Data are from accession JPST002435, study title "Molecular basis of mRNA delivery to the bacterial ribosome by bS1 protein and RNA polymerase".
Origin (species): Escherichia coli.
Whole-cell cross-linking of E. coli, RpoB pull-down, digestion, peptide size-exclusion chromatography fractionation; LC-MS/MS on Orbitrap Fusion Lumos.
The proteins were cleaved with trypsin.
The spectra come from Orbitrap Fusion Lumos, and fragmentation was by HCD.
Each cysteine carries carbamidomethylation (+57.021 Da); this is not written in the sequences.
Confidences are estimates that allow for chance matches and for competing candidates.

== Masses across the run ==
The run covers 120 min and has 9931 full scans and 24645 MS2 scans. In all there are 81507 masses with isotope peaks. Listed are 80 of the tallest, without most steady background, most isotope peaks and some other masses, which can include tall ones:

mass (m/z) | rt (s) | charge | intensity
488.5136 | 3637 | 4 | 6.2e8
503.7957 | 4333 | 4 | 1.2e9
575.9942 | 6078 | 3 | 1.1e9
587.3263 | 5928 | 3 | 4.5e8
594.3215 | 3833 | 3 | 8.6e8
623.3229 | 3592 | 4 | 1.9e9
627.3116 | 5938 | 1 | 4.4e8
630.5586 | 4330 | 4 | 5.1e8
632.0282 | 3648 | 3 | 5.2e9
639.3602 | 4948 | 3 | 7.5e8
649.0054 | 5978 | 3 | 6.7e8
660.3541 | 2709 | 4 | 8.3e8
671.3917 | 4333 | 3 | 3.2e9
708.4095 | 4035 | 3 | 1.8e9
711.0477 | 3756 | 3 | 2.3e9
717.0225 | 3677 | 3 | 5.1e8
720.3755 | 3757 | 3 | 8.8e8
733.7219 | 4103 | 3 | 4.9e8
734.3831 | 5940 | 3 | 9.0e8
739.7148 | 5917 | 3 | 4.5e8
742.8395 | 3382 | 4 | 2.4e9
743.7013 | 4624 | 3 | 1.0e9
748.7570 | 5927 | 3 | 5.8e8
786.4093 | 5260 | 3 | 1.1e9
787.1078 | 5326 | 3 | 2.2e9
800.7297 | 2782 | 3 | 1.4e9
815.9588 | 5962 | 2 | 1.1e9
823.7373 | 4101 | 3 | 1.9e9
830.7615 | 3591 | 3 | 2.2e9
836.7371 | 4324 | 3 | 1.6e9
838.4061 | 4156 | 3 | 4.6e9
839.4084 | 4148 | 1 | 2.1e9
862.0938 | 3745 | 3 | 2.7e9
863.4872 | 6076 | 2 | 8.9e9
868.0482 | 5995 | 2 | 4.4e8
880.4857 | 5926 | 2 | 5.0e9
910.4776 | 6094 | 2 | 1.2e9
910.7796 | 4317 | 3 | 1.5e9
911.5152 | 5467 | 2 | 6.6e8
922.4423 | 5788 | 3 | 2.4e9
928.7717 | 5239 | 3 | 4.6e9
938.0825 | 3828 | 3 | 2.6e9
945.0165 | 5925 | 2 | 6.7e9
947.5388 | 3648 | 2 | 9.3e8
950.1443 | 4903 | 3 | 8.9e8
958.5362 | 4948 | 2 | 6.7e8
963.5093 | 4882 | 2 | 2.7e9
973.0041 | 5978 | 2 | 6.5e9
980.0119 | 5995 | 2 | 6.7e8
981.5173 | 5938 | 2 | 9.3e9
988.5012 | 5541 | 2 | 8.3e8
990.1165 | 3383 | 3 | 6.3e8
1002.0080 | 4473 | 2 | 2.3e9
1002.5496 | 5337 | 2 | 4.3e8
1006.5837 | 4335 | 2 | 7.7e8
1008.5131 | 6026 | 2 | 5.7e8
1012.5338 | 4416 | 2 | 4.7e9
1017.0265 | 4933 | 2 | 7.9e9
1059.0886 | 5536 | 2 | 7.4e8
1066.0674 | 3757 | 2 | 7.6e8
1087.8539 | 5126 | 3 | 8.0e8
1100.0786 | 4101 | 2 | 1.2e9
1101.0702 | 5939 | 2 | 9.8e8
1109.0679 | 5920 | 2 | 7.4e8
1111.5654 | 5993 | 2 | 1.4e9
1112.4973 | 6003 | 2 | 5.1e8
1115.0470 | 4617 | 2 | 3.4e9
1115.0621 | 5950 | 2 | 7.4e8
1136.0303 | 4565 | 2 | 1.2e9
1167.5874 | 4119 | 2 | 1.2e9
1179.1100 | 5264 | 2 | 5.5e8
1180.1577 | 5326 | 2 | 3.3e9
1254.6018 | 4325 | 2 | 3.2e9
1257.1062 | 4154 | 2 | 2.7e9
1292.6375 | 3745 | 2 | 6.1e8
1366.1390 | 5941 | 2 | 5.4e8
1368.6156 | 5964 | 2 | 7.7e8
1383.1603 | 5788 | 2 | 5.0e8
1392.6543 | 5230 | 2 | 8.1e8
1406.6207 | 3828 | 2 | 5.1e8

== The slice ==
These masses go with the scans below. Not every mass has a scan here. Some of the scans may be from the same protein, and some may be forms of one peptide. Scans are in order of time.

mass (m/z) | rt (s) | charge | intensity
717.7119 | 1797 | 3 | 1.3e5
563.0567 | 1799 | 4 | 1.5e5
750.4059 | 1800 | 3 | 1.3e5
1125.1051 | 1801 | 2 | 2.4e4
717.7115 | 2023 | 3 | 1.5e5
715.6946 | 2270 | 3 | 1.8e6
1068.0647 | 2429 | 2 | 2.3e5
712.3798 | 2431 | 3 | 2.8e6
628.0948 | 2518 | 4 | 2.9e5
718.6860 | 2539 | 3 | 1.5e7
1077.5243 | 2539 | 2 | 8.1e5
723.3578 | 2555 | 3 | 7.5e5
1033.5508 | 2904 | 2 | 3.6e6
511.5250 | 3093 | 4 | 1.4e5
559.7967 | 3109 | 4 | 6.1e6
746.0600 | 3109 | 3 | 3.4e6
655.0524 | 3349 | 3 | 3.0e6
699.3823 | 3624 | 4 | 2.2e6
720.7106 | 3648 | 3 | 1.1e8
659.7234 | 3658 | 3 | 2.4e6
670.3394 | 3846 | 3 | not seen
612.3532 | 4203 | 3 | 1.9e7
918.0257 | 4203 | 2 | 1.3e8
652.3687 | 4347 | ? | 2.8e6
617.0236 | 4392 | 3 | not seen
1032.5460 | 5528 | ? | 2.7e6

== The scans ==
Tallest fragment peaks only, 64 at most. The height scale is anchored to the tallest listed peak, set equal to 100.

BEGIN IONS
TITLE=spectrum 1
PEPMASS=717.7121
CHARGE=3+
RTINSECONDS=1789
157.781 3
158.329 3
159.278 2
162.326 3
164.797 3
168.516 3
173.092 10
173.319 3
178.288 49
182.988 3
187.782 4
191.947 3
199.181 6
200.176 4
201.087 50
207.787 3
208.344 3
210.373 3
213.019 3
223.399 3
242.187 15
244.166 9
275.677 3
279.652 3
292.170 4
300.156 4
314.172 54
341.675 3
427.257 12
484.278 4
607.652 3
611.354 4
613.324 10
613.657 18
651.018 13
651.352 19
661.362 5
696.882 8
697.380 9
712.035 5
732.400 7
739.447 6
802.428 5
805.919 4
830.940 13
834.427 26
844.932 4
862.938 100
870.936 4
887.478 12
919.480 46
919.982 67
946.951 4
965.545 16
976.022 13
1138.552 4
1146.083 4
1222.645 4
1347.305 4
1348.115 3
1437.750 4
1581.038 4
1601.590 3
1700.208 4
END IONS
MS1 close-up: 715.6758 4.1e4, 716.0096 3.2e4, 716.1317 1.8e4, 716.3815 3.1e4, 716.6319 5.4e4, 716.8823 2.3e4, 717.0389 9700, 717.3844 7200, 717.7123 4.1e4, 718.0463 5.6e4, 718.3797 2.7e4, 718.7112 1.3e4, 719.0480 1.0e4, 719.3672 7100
Interpretation: GE(me)ILGGM(ox)AAVEQPEKPAAQPK
Match confidence: probable, 90%
Source protein: Small ribosomal subunit protein uS3 (rpsC, P0A7V5)
Fragment assignments:
  244.166 y2
  611.354 y6
  739.447 y7
  965.545 y9
  1222.645 y11
  661.362 y12 2+
  696.882 y13 2+
  732.400 y14 2+
  805.919 y15 2+
  834.427 y16 2+
  862.938 y17 2+
  919.480 y18 2+
  613.324 y18 3+
  976.022 y19 2+
  651.018 y19 3+
  201.087 b2
  314.172 b3
  427.257 b4
  484.278 b5
  802.428 y16-CH4SO 2+
  830.940 y17-CH4SO 2+
  887.478 y18-CH4SO 2+
  173.092 a2
  712.035 parent-NH3 3+
  300.156 internal-AVE
  613.657 y18 3+ 13C
  651.352 y19 3+ 13C
  697.380 y13 2+ 13C
  919.982 y18 2+ 13C

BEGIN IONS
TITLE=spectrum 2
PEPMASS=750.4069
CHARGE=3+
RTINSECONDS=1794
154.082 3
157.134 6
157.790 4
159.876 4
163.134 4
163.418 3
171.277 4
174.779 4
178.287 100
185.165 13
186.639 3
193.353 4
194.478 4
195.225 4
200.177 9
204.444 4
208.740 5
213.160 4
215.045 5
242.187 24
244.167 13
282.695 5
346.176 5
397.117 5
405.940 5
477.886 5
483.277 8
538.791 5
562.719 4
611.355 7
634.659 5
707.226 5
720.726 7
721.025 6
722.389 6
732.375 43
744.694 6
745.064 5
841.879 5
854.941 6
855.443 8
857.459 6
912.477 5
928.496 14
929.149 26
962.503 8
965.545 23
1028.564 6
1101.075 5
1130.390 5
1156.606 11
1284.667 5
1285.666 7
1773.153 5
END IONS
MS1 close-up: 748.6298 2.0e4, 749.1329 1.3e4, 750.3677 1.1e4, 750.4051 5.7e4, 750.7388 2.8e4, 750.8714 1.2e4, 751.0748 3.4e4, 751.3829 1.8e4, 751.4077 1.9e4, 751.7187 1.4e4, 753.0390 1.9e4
Against scan 1, the neutral mass is about 98.08 Da heavier. Recurring here: scan 1's y2, y6 and y9.
Interpretation: KGEILGGMAAVEQPEKPAAQPK
Match confidence: probable, 90%
Source protein: Small ribosomal subunit protein uS3 (rpsC, P0A7V5)
Fragment assignments:
  244.167 y2
  611.355 y6
  965.545 y9
  483.277 y9 2+
  854.941 y17 2+
  857.459 b9
  928.496 b10
  1156.606 b12
  1284.667 b13
  538.791 y10-NH3 2+
  855.443 y17 2+ 13C
  1285.666 b13 13C

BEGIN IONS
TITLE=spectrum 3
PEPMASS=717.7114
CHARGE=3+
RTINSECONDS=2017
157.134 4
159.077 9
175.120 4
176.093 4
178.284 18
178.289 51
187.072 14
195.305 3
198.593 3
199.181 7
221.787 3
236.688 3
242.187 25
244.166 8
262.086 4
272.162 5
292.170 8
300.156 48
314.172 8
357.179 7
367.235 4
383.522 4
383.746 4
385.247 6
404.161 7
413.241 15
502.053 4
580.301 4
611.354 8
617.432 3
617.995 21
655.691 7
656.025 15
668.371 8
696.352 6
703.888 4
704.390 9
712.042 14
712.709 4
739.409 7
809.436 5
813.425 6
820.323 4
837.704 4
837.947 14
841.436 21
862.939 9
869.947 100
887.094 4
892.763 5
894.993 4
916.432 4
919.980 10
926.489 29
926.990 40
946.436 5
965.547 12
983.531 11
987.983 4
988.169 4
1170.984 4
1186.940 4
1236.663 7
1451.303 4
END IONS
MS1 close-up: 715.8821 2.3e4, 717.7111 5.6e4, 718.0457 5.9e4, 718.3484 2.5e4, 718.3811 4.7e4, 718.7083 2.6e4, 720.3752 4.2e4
The same precursor as scan 1, but 4 min later. A modification may sit on another residue here, which would move the fragments between the two sites. Recurring here: scan 1's y2, y6 and y9.
Interpretation: GEILGGM(ox)AAVE(me)QPEKPAAQPK
Match confidence: probable, 85%
Source protein: Small ribosomal subunit protein uS3 (rpsC, P0A7V5)
Fragment assignments:
  244.166 y2
  611.354 y6
  965.547 y9
  1236.663 y11
  668.371 y12 2+
  703.888 y13 2+
  739.409 y14 2+
  841.436 y16 2+
  869.947 y17 2+
  926.489 y18 2+
  617.995 y18 3+
  655.691 y19 3+
  187.072 b2
  300.156 b3
  413.241 b4
  809.436 y16-CH4SO 2+
  837.947 y17-CH4SO 2+
  159.077 a2
  272.162 a3
  385.247 a4
  712.042 parent-NH3 3+
  262.086 internal-GGM(ox)
  314.172 internal-AVE(me)
  656.025 y19 3+ 13C
  926.990 y18 2+ 13C

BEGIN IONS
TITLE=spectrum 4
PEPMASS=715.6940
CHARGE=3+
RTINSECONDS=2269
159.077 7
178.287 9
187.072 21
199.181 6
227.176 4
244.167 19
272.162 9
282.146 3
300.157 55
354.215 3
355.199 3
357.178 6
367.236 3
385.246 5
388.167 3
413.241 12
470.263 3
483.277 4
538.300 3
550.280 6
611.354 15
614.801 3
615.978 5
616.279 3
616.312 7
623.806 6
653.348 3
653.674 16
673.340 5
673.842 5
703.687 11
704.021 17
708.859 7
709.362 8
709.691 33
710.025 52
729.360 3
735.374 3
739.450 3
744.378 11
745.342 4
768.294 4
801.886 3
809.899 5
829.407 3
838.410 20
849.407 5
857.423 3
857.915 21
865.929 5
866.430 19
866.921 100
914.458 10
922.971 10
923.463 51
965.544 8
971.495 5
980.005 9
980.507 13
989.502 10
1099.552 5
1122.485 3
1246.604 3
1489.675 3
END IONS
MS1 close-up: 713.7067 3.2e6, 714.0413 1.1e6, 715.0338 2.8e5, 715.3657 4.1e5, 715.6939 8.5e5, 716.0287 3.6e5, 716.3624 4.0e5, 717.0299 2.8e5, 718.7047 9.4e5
Against scan 2, this peptide measures about 104.14 Da lighter. Shared peaks include that scan's y2, y6, y9 and y9 2+.
Interpretation: GEILGGMAAVEQPEKPAAQPK plus an aluminium ion in place of three protons (+23.958 Da), site not determined
Match confidence: probable, 90%
Source protein: Small ribosomal subunit protein uS3 (rpsC, P0A7V5)
Fragment assignments:
  244.167 y2
  611.354 y6
  739.450 y7
  965.544 y9
  483.277 y9 2+
  1246.604 y11
  623.806 y11 2+
  673.340 y12 2+
  708.859 y13 2+
  744.378 y14 2+
  809.899 y15 2+
  838.410 y16 2+
  866.921 y17 2+
  923.463 y18 2+
  615.978 y18 3+
  980.005 y19 2+
  653.674 y19 3+
  187.072 b2
  300.157 b3
  413.241 b4
  470.263 b5
  729.360 b8
  354.215 y3-H2O
  355.199 y3-NH3
  538.300 y10-H2O 2+
  614.801 y11-H2O 2+
  735.374 y14-H2O 2+
  829.407 y16-H2O 2+
  857.915 y17-H2O 2+
  914.458 y18-H2O 2+
  971.495 y19-NH3 2+
  282.146 b3-H2O
  159.077 a2
  272.162 a3
  385.246 a4
  709.691 parent-H2O 3+
  710.025 parent-NH3 3+
  199.181 internal-IL-CO
  227.176 internal-IL
  616.312 y18 3+ 13C
  673.842 y12 2+ 13C
  709.362 y13 2+ 13C
  980.507 y19 2+ 13C

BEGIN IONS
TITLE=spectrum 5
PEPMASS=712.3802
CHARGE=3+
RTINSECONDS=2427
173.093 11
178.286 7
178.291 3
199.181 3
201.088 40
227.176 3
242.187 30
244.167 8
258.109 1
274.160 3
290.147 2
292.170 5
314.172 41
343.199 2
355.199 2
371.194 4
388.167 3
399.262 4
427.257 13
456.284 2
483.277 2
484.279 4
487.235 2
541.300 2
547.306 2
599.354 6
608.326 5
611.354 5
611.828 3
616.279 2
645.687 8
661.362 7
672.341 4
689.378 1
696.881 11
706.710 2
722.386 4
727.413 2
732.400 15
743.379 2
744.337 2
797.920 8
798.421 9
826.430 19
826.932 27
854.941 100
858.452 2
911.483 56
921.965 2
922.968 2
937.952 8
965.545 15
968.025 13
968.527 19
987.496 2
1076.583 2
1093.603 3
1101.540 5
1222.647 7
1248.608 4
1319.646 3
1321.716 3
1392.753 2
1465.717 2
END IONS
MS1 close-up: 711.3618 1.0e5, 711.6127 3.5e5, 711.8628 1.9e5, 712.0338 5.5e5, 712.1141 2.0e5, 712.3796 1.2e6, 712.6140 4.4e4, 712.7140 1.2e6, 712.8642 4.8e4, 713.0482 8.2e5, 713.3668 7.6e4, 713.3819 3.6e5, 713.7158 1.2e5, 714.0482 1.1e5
Compared with scan 3, the neutral mass is about 15.99 Da lighter. Recurring here: scan 3's y2, y6 and y9.
Interpretation: GE(me)ILGGMAAVEQPEKPAAQPK
Match confidence: probable, 90%
Source protein: Small ribosomal subunit protein uS3 (rpsC, P0A7V5)
Fragment assignments:
  244.167 y2
  611.354 y6
  965.545 y9
  483.277 y9 2+
  1093.603 y10
  547.306 y10 2+
  1222.647 y11
  611.828 y11 2+
  1321.716 y12
  661.362 y12 2+
  1392.753 y13
  696.881 y13 2+
  732.400 y14 2+
  797.920 y15 2+
  826.430 y16 2+
  854.941 y17 2+
  911.483 y18 2+
  968.025 y19 2+
  645.687 y19 3+
  201.088 b2
  314.172 b3
  427.257 b4
  484.279 b5
  541.300 b6
  672.341 b7
  743.379 b8
  355.199 y3-NH3
  1076.583 y10-NH3
  173.093 a2
  399.262 a4
  456.284 a5
  706.710 parent-NH3 3+
  199.181 internal-IL-CO
  227.176 internal-IL
  258.109 internal-EQ
  371.194 internal-AAVE
  798.421 y15 2+ 13C
  826.932 y16 2+ 13C
  968.527 y19 2+ 13C

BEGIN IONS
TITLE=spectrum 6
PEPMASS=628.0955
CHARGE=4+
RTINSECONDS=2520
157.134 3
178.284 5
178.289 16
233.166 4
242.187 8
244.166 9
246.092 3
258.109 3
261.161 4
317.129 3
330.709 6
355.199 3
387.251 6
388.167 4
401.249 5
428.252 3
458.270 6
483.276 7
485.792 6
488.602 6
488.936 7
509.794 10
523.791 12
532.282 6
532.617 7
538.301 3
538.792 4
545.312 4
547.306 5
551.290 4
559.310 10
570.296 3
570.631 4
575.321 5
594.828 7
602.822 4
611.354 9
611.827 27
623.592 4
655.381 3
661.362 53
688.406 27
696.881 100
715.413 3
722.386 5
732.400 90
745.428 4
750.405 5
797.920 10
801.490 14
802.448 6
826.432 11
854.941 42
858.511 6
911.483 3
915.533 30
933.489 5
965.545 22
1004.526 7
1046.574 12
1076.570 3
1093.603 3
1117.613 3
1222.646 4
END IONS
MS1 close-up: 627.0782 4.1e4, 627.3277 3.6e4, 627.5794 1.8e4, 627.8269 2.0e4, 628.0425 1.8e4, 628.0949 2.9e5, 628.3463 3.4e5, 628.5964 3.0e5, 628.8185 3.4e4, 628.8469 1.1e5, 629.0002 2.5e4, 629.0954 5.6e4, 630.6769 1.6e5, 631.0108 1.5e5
Against scan 2, the neutral mass is about 260.15 Da heavier. The peaks in common include that scan's y2, y6, y9, y9 2+ and y17 2+. Moved by the same mass: scan 2's b9 to 1117.613 (b11 here).
Interpretation: IFKGEILGGMAAVEQPEKPAAQPK
Match confidence: confident, 99%
Source protein: Small ribosomal subunit protein uS3 (rpsC, P0A7V5)
Fragment assignments:
  244.166 y2
  611.354 y6
  965.545 y9
  483.276 y9 2+
  1093.603 y10
  547.306 y10 2+
  1222.646 y11
  611.827 y11 2+
  661.362 y12 2+
  696.881 y13 2+
  732.400 y14 2+
  488.602 y14 3+
  797.920 y15 2+
  532.282 y15 3+
  826.432 y16 2+
  551.290 y16 3+
  854.941 y17 2+
  570.296 y17 3+
  911.483 y18 2+
  750.405 y22 3+
  261.161 b2
  575.321 b5
  688.406 b6
  801.490 b7
  401.249 b7 2+
  858.511 b8
  915.533 b9
  458.270 b9 2+
  1046.574 b10
  523.791 b10 2+
  1117.613 b11
  559.310 b11 2+
  594.828 b12 2+
  355.199 y3-NH3
  1076.570 y10-NH3
  538.301 y10-H2O 2+
  538.792 y10-NH3 2+
  602.822 y11-H2O 2+
  233.166 a2
  623.592 parent-H2O 4+
  246.092 internal-GGM
  258.109 internal-EQ
  317.129 internal-GGMA
  428.252 internal-KGEI
  488.936 y14 3+ 13C
  532.617 y15 3+ 13C
  570.631 y17 3+ 13C

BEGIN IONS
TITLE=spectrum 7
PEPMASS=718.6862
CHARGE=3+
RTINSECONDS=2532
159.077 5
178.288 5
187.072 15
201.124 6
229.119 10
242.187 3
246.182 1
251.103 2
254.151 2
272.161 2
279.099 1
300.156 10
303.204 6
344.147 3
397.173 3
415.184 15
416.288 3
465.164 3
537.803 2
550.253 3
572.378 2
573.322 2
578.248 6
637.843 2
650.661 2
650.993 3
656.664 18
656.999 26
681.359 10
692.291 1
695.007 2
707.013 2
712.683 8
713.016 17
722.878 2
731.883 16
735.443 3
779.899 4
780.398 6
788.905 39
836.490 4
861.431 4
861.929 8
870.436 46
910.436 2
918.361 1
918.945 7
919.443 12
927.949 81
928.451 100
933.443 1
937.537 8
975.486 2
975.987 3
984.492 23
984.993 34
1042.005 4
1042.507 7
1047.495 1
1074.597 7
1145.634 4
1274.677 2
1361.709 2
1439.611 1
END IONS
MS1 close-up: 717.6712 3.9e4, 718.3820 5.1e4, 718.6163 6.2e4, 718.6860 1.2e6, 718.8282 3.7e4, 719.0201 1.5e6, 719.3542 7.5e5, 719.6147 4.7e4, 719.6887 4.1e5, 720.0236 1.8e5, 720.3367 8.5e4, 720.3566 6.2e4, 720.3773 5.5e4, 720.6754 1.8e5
Interpretation: ADIDYNTSEAHTTYGVIGVK
Match confidence: confident, 99%
Source protein: Small ribosomal subunit protein uS3 (rpsC, P0A7V5)
Fragment assignments:
  246.182 y2
  303.204 y3
  416.288 y4
  572.378 y6
  735.443 y7
  836.490 y8
  937.537 y9
  1074.597 y10
  537.803 y10 2+
  1145.634 y11
  573.322 y11 2+
  1274.677 y12
  637.843 y12 2+
  1361.709 y13
  681.359 y13 2+
  731.883 y14 2+
  788.905 y15 2+
  870.436 y16 2+
  927.949 y17 2+
  984.492 y18 2+
  656.664 y18 3+
  1042.005 y19 2+
  695.007 y19 3+
  187.072 b2
  300.156 b3
  415.184 b4
  578.248 b5
  692.291 b6
  722.878 y14-H2O 2+
  779.899 y15-H2O 2+
  780.398 y15-NH3 2+
  861.431 y16-H2O 2+
  861.929 y16-NH3 2+
  918.945 y17-H2O 2+
  919.443 y17-NH3 2+
  975.486 y18-H2O 2+
  975.987 y18-NH3 2+
  397.173 b4-H2O
  159.077 a2
  272.161 a3
  550.253 a5
  712.683 parent-H2O 3+
  713.016 parent-NH3 3+
  201.124 internal-DI-CO
  229.119 internal-DI
  251.103 internal-DY-CO
  279.099 internal-DY
  344.147 internal-DID
  656.999 y18 3+ 13C
  928.451 y17 2+ 13C
  984.993 y18 2+ 13C
  1042.507 y19 2+ 13C

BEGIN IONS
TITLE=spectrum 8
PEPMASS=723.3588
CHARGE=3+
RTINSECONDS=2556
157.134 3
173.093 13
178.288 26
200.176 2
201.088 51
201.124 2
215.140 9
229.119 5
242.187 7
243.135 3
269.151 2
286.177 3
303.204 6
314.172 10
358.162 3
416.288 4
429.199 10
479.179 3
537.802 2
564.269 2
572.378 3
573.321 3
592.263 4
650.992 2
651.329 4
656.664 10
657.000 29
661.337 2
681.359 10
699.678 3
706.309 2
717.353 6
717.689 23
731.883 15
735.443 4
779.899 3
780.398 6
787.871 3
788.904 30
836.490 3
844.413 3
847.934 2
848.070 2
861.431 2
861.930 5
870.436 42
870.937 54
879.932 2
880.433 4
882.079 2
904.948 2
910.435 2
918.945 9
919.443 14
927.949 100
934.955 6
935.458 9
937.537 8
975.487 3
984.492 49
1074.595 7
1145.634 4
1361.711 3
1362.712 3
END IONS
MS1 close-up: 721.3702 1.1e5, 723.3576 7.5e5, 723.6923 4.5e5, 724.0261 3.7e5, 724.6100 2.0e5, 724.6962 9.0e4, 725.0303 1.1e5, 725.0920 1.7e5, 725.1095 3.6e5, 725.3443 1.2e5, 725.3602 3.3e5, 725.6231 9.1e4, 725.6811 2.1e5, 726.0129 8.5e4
Interpretation: no confident match

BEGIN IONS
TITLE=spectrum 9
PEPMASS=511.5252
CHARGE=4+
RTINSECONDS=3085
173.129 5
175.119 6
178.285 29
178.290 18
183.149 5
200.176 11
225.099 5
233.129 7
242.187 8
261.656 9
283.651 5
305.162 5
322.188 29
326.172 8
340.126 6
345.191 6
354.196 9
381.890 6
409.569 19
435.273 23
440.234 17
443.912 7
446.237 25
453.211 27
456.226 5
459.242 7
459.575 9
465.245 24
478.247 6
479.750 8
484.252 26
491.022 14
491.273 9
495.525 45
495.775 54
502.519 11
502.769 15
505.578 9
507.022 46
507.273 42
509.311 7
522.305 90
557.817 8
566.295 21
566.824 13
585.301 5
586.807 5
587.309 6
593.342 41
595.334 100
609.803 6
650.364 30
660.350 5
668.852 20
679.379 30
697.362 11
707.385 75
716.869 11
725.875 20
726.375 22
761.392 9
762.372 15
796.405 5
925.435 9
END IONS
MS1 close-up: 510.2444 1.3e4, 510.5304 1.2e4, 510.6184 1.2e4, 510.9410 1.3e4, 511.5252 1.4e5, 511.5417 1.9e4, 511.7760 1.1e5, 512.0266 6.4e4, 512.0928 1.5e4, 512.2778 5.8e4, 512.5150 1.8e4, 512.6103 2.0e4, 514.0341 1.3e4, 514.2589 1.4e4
Interpretation: HSDIILKPLDGM(ox)GGASIFR
Match confidence: confident, 99%
Source protein: Glutathione synthetase (gshB, P58578)
Fragment assignments:
  175.119 y1
  322.188 y2
  435.273 y3
  522.305 y4
  261.656 y4 2+
  593.342 y5
  650.364 y6
  707.385 y7
  354.196 y7 2+
  456.226 y9 2+
  225.099 b2
  340.126 b3
  453.211 b4
  566.295 b5
  283.651 b5 2+
  679.379 b6
  509.311 b9 2+
  566.824 b10 2+
  595.334 b11 2+
  668.852 b12 2+
  446.237 b12 3+
  697.362 b13 2+
  465.245 b13 3+
  725.875 b14 2+
  484.252 b14 3+
  761.392 b15 2+
  305.162 y2-NH3
  345.191 y7-H2O 2+
  609.803 y12-H2O 2+
  557.817 b10-H2O 2+
  716.869 b14-H2O 2+
  495.525 parent-CH4SO 4+
  507.022 parent-H2O 4+
  507.273 parent-NH3 4+
  242.187 internal-LK
  326.172 internal-PLD
  495.775 parent-CH4SO 4+ 13C
  726.375 b14 2+ 13C

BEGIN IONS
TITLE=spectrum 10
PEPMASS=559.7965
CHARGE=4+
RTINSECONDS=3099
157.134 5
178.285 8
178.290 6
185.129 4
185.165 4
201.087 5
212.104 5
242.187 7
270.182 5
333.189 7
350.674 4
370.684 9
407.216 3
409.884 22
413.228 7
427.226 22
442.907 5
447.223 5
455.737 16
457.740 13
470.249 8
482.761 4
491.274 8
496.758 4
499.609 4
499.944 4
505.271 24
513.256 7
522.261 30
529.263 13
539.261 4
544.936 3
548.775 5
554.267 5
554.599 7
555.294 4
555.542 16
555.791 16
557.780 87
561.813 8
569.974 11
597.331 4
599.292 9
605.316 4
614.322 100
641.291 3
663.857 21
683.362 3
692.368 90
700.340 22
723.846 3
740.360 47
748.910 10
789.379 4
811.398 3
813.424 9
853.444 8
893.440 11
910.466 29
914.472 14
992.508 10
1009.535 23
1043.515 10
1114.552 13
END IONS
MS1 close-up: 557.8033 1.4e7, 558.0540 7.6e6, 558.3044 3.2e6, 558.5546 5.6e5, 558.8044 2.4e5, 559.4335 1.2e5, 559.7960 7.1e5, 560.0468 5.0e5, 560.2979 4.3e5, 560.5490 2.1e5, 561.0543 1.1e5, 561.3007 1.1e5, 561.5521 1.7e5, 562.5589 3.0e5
Interpretation: VKEGDPNLGVIAETLTEHGTR
Match confidence: confident, 99%
Source protein: Glutathione synthetase (gshB, P58578)
Fragment assignments:
  333.189 y3
  470.249 y4
  599.292 y5
  700.340 y6
  350.674 y6 2+
  813.424 y7
  407.216 y7 2+
  914.472 y8
  457.740 y8 2+
  1043.515 y9
  522.261 y9 2+
  1114.552 y10
  557.780 y10 2+
  614.322 y11 2+
  409.884 y11 3+
  663.857 y12 2+
  442.907 y12 3+
  692.368 y13 2+
  748.910 y14 2+
  499.609 y14 3+
  569.974 y16 3+
  529.263 b5
  740.360 b7
  370.684 b7 2+
  853.444 b8
  427.226 b8 2+
  910.466 b9
  455.737 b9 2+
  1009.535 b10
  505.271 b10 2+
  561.813 b11 2+
  597.331 b12 2+
  513.256 y9-H2O 2+
  548.775 y10-H2O 2+
  605.316 y11-H2O 2+
  683.362 y13-H2O 2+
  893.440 b9-NH3
  447.223 b9-NH3 2+
  992.508 b10-NH3
  496.758 b10-NH3 2+
  555.294 parent-H2O 4+
  555.542 parent-NH3 4+
  157.134 internal-IA-CO
  185.129 internal-IA
  201.087 internal-AE
  212.104 internal-PN
  270.182 internal-LGV
  499.944 y14 3+ 13C
  555.791 parent-NH3 4+ 13C

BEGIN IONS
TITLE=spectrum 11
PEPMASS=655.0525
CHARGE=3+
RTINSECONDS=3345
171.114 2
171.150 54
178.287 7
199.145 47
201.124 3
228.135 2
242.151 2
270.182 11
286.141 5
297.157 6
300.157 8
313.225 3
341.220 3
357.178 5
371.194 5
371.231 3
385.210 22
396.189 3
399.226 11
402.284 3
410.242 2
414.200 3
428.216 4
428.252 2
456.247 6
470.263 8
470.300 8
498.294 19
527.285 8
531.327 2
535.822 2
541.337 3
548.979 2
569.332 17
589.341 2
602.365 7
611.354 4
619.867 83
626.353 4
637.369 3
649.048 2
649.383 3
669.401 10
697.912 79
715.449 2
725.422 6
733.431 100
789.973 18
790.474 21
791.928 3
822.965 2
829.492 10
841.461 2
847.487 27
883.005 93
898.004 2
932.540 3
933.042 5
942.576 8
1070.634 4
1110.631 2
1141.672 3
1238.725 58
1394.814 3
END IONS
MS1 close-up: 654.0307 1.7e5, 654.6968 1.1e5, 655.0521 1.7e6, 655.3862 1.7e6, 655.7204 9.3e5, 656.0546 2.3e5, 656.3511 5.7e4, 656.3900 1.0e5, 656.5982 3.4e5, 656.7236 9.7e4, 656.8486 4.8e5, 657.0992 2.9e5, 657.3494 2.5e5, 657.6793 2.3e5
Interpretation: VVADIAGVPAQINIAEVRK
Match confidence: confident, 99%
Source protein: Small ribosomal subunit protein uS3 (rpsC, P0A7V5)
Fragment assignments:
  402.284 y3
  531.327 y4
  602.365 y5
  715.449 y6
  829.492 y7
  942.576 y8
  1070.634 y9
  535.822 y9 2+
  1141.672 y10
  1238.725 y11
  619.867 y11 2+
  669.401 y12 2+
  1394.814 y13
  697.912 y13 2+
  733.431 y14 2+
  789.973 y15 2+
  847.487 y16 2+
  883.005 y17 2+
  932.540 y18 2+
  199.145 b2
  270.182 b3
  385.210 b4
  498.294 b5
  569.332 b6
  626.353 b7
  725.422 b8
  611.354 y11-NH3 2+
  171.150 a2
  470.300 a5
  541.337 a6
  649.048 parent-H2O 3+
  649.383 parent-NH3 3+
  171.114 internal-VA
  228.135 internal-IN
  242.151 internal-QI
  286.141 internal-VAD
  297.157 internal-PAQ
  300.157 internal-ADI
  341.220 internal-INI
  357.178 internal-DIAG
  371.194 internal-ADIA
  399.226 internal-VADI
  410.242 internal-PAQI
  428.216 internal-NIAE
  637.369 internal-PAQINI
  790.474 y15 2+ 13C
  933.042 y18 2+ 13C

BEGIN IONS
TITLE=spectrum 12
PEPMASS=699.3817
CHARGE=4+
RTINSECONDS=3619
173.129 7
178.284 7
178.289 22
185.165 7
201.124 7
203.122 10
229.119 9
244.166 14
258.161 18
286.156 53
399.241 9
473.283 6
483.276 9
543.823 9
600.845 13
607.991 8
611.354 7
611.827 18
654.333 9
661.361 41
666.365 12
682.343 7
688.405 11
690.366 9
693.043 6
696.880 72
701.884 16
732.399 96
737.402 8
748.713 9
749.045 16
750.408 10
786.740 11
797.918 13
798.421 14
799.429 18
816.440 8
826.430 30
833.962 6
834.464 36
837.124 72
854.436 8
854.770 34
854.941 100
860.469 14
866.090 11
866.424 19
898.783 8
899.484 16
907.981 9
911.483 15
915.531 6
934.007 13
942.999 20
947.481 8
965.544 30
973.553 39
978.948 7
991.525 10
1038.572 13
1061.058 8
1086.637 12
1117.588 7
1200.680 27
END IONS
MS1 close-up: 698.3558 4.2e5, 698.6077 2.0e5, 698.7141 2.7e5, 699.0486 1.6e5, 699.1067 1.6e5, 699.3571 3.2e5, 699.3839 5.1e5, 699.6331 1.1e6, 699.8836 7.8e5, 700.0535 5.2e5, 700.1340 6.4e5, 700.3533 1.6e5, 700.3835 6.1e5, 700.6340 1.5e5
Compared with scan 6, this peptide measures about 285.14 Da heavier. Recurring here: scan 6's y12 2+, y13 2+, y14 2+, y15 2+, y16 2+, y17 2+, y18 2+ and y22 3+. Shifted by that mass, divided by the ion's charge: scan 6's b5 to 860.469 (b7 here), b6 to 973.553 (b8 here), b7 to 1086.637 (b9 here), b7 2+ to 543.823 (b9 2+ here), b9 to 1200.680 (b11 here).
Interpretation: VWIFKGEILGGMAAVEQPEKPAAQPK
Match confidence: confident, 99%
Source protein: Small ribosomal subunit protein uS3 (rpsC, P0A7V5)
Fragment assignments:
  244.166 y2
  611.354 y6
  965.544 y9
  483.276 y9 2+
  611.827 y11 2+
  661.361 y12 2+
  696.880 y13 2+
  732.399 y14 2+
  797.918 y15 2+
  826.430 y16 2+
  854.941 y17 2+
  911.483 y18 2+
  607.991 y18 3+
  1061.058 y21 2+
  750.408 y22 3+
  799.429 y23 3+
  837.124 y24 3+
  286.156 b2
  399.241 b3
  860.469 b7
  973.553 b8
  1086.637 b9
  543.823 b9 2+
  1200.680 b11
  600.845 b11 2+
  666.365 b12 2+
  701.884 b13 2+
  737.402 b14 2+
  258.161 a2
  201.124 internal-VE-CO
  229.119 internal-VE
  798.421 y15 2+ 13C

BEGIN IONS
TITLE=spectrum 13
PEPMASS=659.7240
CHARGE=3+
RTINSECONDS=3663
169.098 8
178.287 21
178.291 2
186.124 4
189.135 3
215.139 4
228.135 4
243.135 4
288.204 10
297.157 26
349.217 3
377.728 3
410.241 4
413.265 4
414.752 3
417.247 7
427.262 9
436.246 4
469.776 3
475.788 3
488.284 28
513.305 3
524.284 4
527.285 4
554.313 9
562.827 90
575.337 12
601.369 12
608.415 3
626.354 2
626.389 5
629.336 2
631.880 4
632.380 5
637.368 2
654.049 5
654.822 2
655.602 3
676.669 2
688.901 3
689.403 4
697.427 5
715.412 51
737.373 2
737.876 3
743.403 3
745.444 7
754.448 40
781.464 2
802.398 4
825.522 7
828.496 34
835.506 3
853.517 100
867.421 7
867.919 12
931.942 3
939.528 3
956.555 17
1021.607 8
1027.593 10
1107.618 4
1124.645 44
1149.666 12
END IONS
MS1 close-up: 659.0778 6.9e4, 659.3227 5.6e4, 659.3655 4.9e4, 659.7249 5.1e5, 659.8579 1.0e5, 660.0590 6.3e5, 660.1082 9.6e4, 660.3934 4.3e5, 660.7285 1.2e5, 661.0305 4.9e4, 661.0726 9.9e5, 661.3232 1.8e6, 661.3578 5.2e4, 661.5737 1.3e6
Interpretation: KVVADIAGVPAQINIAEVR(me)
Match confidence: likely, 80%
Other candidates: KVVADIAGVPAQINIAE(me)VR (unlikely, 10%)
These differ only in where the modification sits.
Source protein: Small ribosomal subunit protein uS3 (rpsC, P0A7V5)
Fragment assignments (top candidate):
  189.135 y1
  288.204 y2
  417.247 y3
  488.284 y4
  601.369 y5
  715.412 y6
  828.496 y7
  414.752 y7 2+
  956.555 y8
  1027.593 y9
  1124.645 y10
  562.827 y10 2+
  513.305 b5
  626.389 b6
  697.427 b7
  349.217 b7 2+
  754.448 b8
  377.728 b8 2+
  853.517 b9
  427.262 b9 2+
  475.788 b10 2+
  1021.607 b11
  1149.666 b12
  575.337 b12 2+
  631.880 b13 2+
  688.901 b14 2+
  745.444 b15 2+
  939.528 y8-NH3
  469.776 y8-H2O 2+
  1107.618 y10-NH3
  554.313 y10-NH3 2+
  835.506 b9-H2O
  825.522 a9
  654.049 parent-NH3 3+
  169.098 internal-PA
  228.135 internal-IN
  297.157 internal-PAQ
  410.241 internal-PAQI
  524.284 internal-PAQIN
  637.368 internal-PAQINI
  632.380 b13 2+ 13C
  689.403 b14 2+ 13C

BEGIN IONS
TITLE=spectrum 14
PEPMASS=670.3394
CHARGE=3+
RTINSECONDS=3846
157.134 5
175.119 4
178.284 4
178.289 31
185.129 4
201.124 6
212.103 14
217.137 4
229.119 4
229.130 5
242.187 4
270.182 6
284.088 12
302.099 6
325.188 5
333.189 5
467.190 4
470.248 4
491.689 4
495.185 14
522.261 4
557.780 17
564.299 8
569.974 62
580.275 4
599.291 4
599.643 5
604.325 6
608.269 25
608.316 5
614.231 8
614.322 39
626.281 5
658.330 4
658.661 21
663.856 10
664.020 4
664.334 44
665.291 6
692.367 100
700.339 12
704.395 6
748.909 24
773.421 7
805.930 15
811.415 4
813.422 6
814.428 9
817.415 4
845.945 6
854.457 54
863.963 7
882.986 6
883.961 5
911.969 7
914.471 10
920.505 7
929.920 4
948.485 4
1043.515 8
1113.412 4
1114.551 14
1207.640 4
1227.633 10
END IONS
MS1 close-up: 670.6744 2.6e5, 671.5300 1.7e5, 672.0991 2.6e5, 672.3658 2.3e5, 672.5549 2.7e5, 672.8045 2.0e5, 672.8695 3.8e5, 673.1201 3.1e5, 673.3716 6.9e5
Against scan 10, this peptide measures about 227.16 Da lighter. The peaks in common include that scan's y9 2+, y10, y10 2+, y11 2+, y12 2+, y13 2+, y14 2+ and y16 3+. Shifted by that mass: that scan's b5 to 302.099 (b3 here), b8 to 626.281 (b6 here).
Interpretation: EGDPNLGVIAETLTEHGTR
Match confidence: confident, 99%
Source protein: Glutathione synthetase (gshB, P58578)
Fragment assignments:
  175.119 y1
  333.189 y3
  470.248 y4
  599.291 y5
  700.339 y6
  813.422 y7
  914.471 y8
  1043.515 y9
  522.261 y9 2+
  1114.551 y10
  557.780 y10 2+
  1227.633 y11
  614.322 y11 2+
  663.856 y12 2+
  692.367 y13 2+
  748.909 y14 2+
  805.930 y15 2+
  854.457 y16 2+
  569.974 y16 3+
  911.969 y17 2+
  608.316 y17 3+
  302.099 b3
  626.281 b6
  845.945 y16-NH3 2+
  284.088 b3-H2O
  495.185 b5-H2O
  608.269 b6-H2O
  665.291 b7-H2O
  948.485 b10-H2O
  664.334 parent-H2O 3+
  157.134 internal-IA-CO
  185.129 internal-IA
  212.103 internal-PN
  270.182 internal-LGV
  325.188 internal-PNL

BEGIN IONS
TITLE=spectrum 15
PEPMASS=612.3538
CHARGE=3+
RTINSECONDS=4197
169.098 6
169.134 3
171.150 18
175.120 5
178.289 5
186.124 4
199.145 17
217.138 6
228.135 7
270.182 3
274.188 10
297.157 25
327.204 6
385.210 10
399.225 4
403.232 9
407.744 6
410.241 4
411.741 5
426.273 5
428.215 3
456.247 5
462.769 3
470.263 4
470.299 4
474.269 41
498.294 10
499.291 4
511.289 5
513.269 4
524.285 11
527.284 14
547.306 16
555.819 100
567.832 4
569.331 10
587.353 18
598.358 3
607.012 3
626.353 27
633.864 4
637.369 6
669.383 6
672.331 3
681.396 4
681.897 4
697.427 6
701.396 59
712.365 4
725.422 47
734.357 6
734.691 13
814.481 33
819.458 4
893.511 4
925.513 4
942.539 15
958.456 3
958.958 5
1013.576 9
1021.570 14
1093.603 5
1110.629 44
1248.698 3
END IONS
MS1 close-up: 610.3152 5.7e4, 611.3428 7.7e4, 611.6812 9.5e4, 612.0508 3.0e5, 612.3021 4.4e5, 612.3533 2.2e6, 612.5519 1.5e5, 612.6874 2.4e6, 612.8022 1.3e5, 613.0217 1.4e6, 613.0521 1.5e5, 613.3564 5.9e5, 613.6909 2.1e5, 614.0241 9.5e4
Against scan 11, this peptide measures about 128.10 Da lighter. Shared peaks include scan 11's b2, b3, b4, b5, b6, b7 and b8. Moved by the same mass: that scan's y3 to 274.188 (y2 here), y4 to 403.232 (y3 here), y5 to 474.269 (y4 here), y6 to 587.353 (y5 here), y7 to 701.396 (y6 here).
Interpretation: VVADIAGVPAQINIAEVR
Match confidence: confident, 99%
Source protein: Small ribosomal subunit protein uS3 (rpsC, P0A7V5)
Fragment assignments:
  175.120 y1
  274.188 y2
  403.232 y3
  474.269 y4
  587.353 y5
  701.396 y6
  814.481 y7
  407.744 y7 2+
  942.539 y8
  1013.576 y9
  1110.629 y10
  555.819 y10 2+
  633.864 y12 2+
  669.383 y13 2+
  199.145 b2
  270.182 b3
  385.210 b4
  498.294 b5
  569.331 b6
  626.353 b7
  725.422 b8
  893.511 b10
  1021.570 b11
  1248.698 b13
  925.513 y8-NH3
  462.769 y8-H2O 2+
  1093.603 y10-NH3
  547.306 y10-NH3 2+
  171.150 a2
  470.299 a5
  598.358 a7
  697.427 a8
  169.098 internal-PA
  228.135 internal-IN
  297.157 internal-PAQ
  399.225 internal-VADI
  410.241 internal-PAQI
  428.215 internal-NIAE
  524.285 internal-PAQIN
  637.369 internal-PAQINI

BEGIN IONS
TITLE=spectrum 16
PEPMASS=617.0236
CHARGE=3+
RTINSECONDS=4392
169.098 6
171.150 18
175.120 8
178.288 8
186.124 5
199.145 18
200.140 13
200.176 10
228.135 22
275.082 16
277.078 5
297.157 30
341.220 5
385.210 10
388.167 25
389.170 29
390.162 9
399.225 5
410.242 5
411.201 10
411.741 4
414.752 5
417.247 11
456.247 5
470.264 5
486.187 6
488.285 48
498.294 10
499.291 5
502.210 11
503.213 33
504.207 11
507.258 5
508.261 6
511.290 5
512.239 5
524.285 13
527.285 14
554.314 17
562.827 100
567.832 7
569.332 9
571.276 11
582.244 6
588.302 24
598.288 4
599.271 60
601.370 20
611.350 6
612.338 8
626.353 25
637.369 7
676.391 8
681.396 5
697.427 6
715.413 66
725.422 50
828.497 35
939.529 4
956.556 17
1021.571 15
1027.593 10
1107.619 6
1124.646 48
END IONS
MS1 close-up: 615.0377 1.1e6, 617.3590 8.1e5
Against scan 15, the neutral mass is about 14.01 Da heavier. Shared peaks include that scan's b2, b4, b5, b6, b7, b8, b11 and y1. Shifted by that mass: that scan's y3 to 417.247, y4 to 488.285, y5 to 601.370, y6 to 715.413, y7 to 828.497.
Interpretation: VVADIAGVPAQINIAE(me)VR
Match confidence: probable, 85%
Source protein: Small ribosomal subunit protein uS3 (rpsC, P0A7V5)
Fragment assignments:
  175.120 y1
  417.247 y3
  488.285 y4
  601.370 y5
  715.413 y6
  828.497 y7
  414.752 y7 2+
  956.556 y8
  1027.593 y9
  1124.646 y10
  562.827 y10 2+
  676.391 y13 2+
  199.145 b2
  385.210 b4
  498.294 b5
  569.332 b6
  626.353 b7
  725.422 b8
  1021.571 b11
  939.529 y8-NH3
  1107.619 y10-NH3
  554.314 y10-NH3 2+
  171.150 a2
  697.427 a8
  611.350 parent-NH3 3+
  169.098 internal-PA
  200.140 internal-IN-CO
  228.135 internal-IN
  297.157 internal-PAQ
  341.220 internal-INI
  399.225 internal-VADI
  410.242 internal-PAQI
  524.285 internal-PAQIN
  637.369 internal-PAQINI

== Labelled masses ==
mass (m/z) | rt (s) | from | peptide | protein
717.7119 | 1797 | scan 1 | GE(me)ILGGM(ox)AAVEQPEKPAAQPK | rpsC
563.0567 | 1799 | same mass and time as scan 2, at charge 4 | KGEILGGMAAVEQPEKPAAQPK | rpsC
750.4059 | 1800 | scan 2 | KGEILGGMAAVEQPEKPAAQPK | rpsC
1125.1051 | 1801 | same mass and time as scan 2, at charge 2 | KGEILGGMAAVEQPEKPAAQPK | rpsC
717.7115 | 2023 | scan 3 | GEILGGM(ox)AAVE(me)QPEKPAAQPK | rpsC
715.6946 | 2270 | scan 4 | GEILGGMAAVEQPEKPAAQPK with an aluminium ion in place of three protons (+23.958 Da) (unlocalised) | rpsC
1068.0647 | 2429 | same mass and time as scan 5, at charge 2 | GE(me)ILGGMAAVEQPEKPAAQPK | rpsC
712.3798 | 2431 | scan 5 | GE(me)ILGGMAAVEQPEKPAAQPK | rpsC
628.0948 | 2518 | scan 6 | IFKGEILGGMAAVEQPEKPAAQPK | rpsC
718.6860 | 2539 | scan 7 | ADIDYNTSEAHTTYGVIGVK | rpsC
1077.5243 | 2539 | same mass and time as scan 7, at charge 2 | ADIDYNTSEAHTTYGVIGVK | rpsC
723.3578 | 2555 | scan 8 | unassigned | -
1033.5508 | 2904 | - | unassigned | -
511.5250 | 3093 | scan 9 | HSDIILKPLDGM(ox)GGASIFR | gshB
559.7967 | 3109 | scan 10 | VKEGDPNLGVIAETLTEHGTR | gshB
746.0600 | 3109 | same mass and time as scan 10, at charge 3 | VKEGDPNLGVIAETLTEHGTR | gshB
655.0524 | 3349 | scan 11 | VVADIAGVPAQINIAEVRK | rpsC
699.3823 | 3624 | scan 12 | VWIFKGEILGGMAAVEQPEKPAAQPK | rpsC
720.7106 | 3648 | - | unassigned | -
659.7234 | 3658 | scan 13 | KVVADIAGVPAQINIAEVR(me) (site uncertain) | rpsC
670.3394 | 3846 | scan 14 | EGDPNLGVIAETLTEHGTR | gshB
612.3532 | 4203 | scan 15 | VVADIAGVPAQINIAEVR | rpsC
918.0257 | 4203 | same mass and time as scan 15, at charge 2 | VVADIAGVPAQINIAEVR | rpsC
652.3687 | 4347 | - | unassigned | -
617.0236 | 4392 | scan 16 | VVADIAGVPAQINIAE(me)VR | rpsC
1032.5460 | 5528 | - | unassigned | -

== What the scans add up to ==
- Scans 1, 2, 3, 4, 5, 6, 7, 11, 12, 13, 15 and 16: 8 peptides of Small ribosomal subunit protein uS3 (rpsC, P0A7V5). These scans cover residues 89-108 and 180-225 of its 233 residues.
- Scans 9, 10 and 14: 3 peptides of Glutathione synthetase (gshB, P58578). These scans cover residues 154-193 of its 315 residues.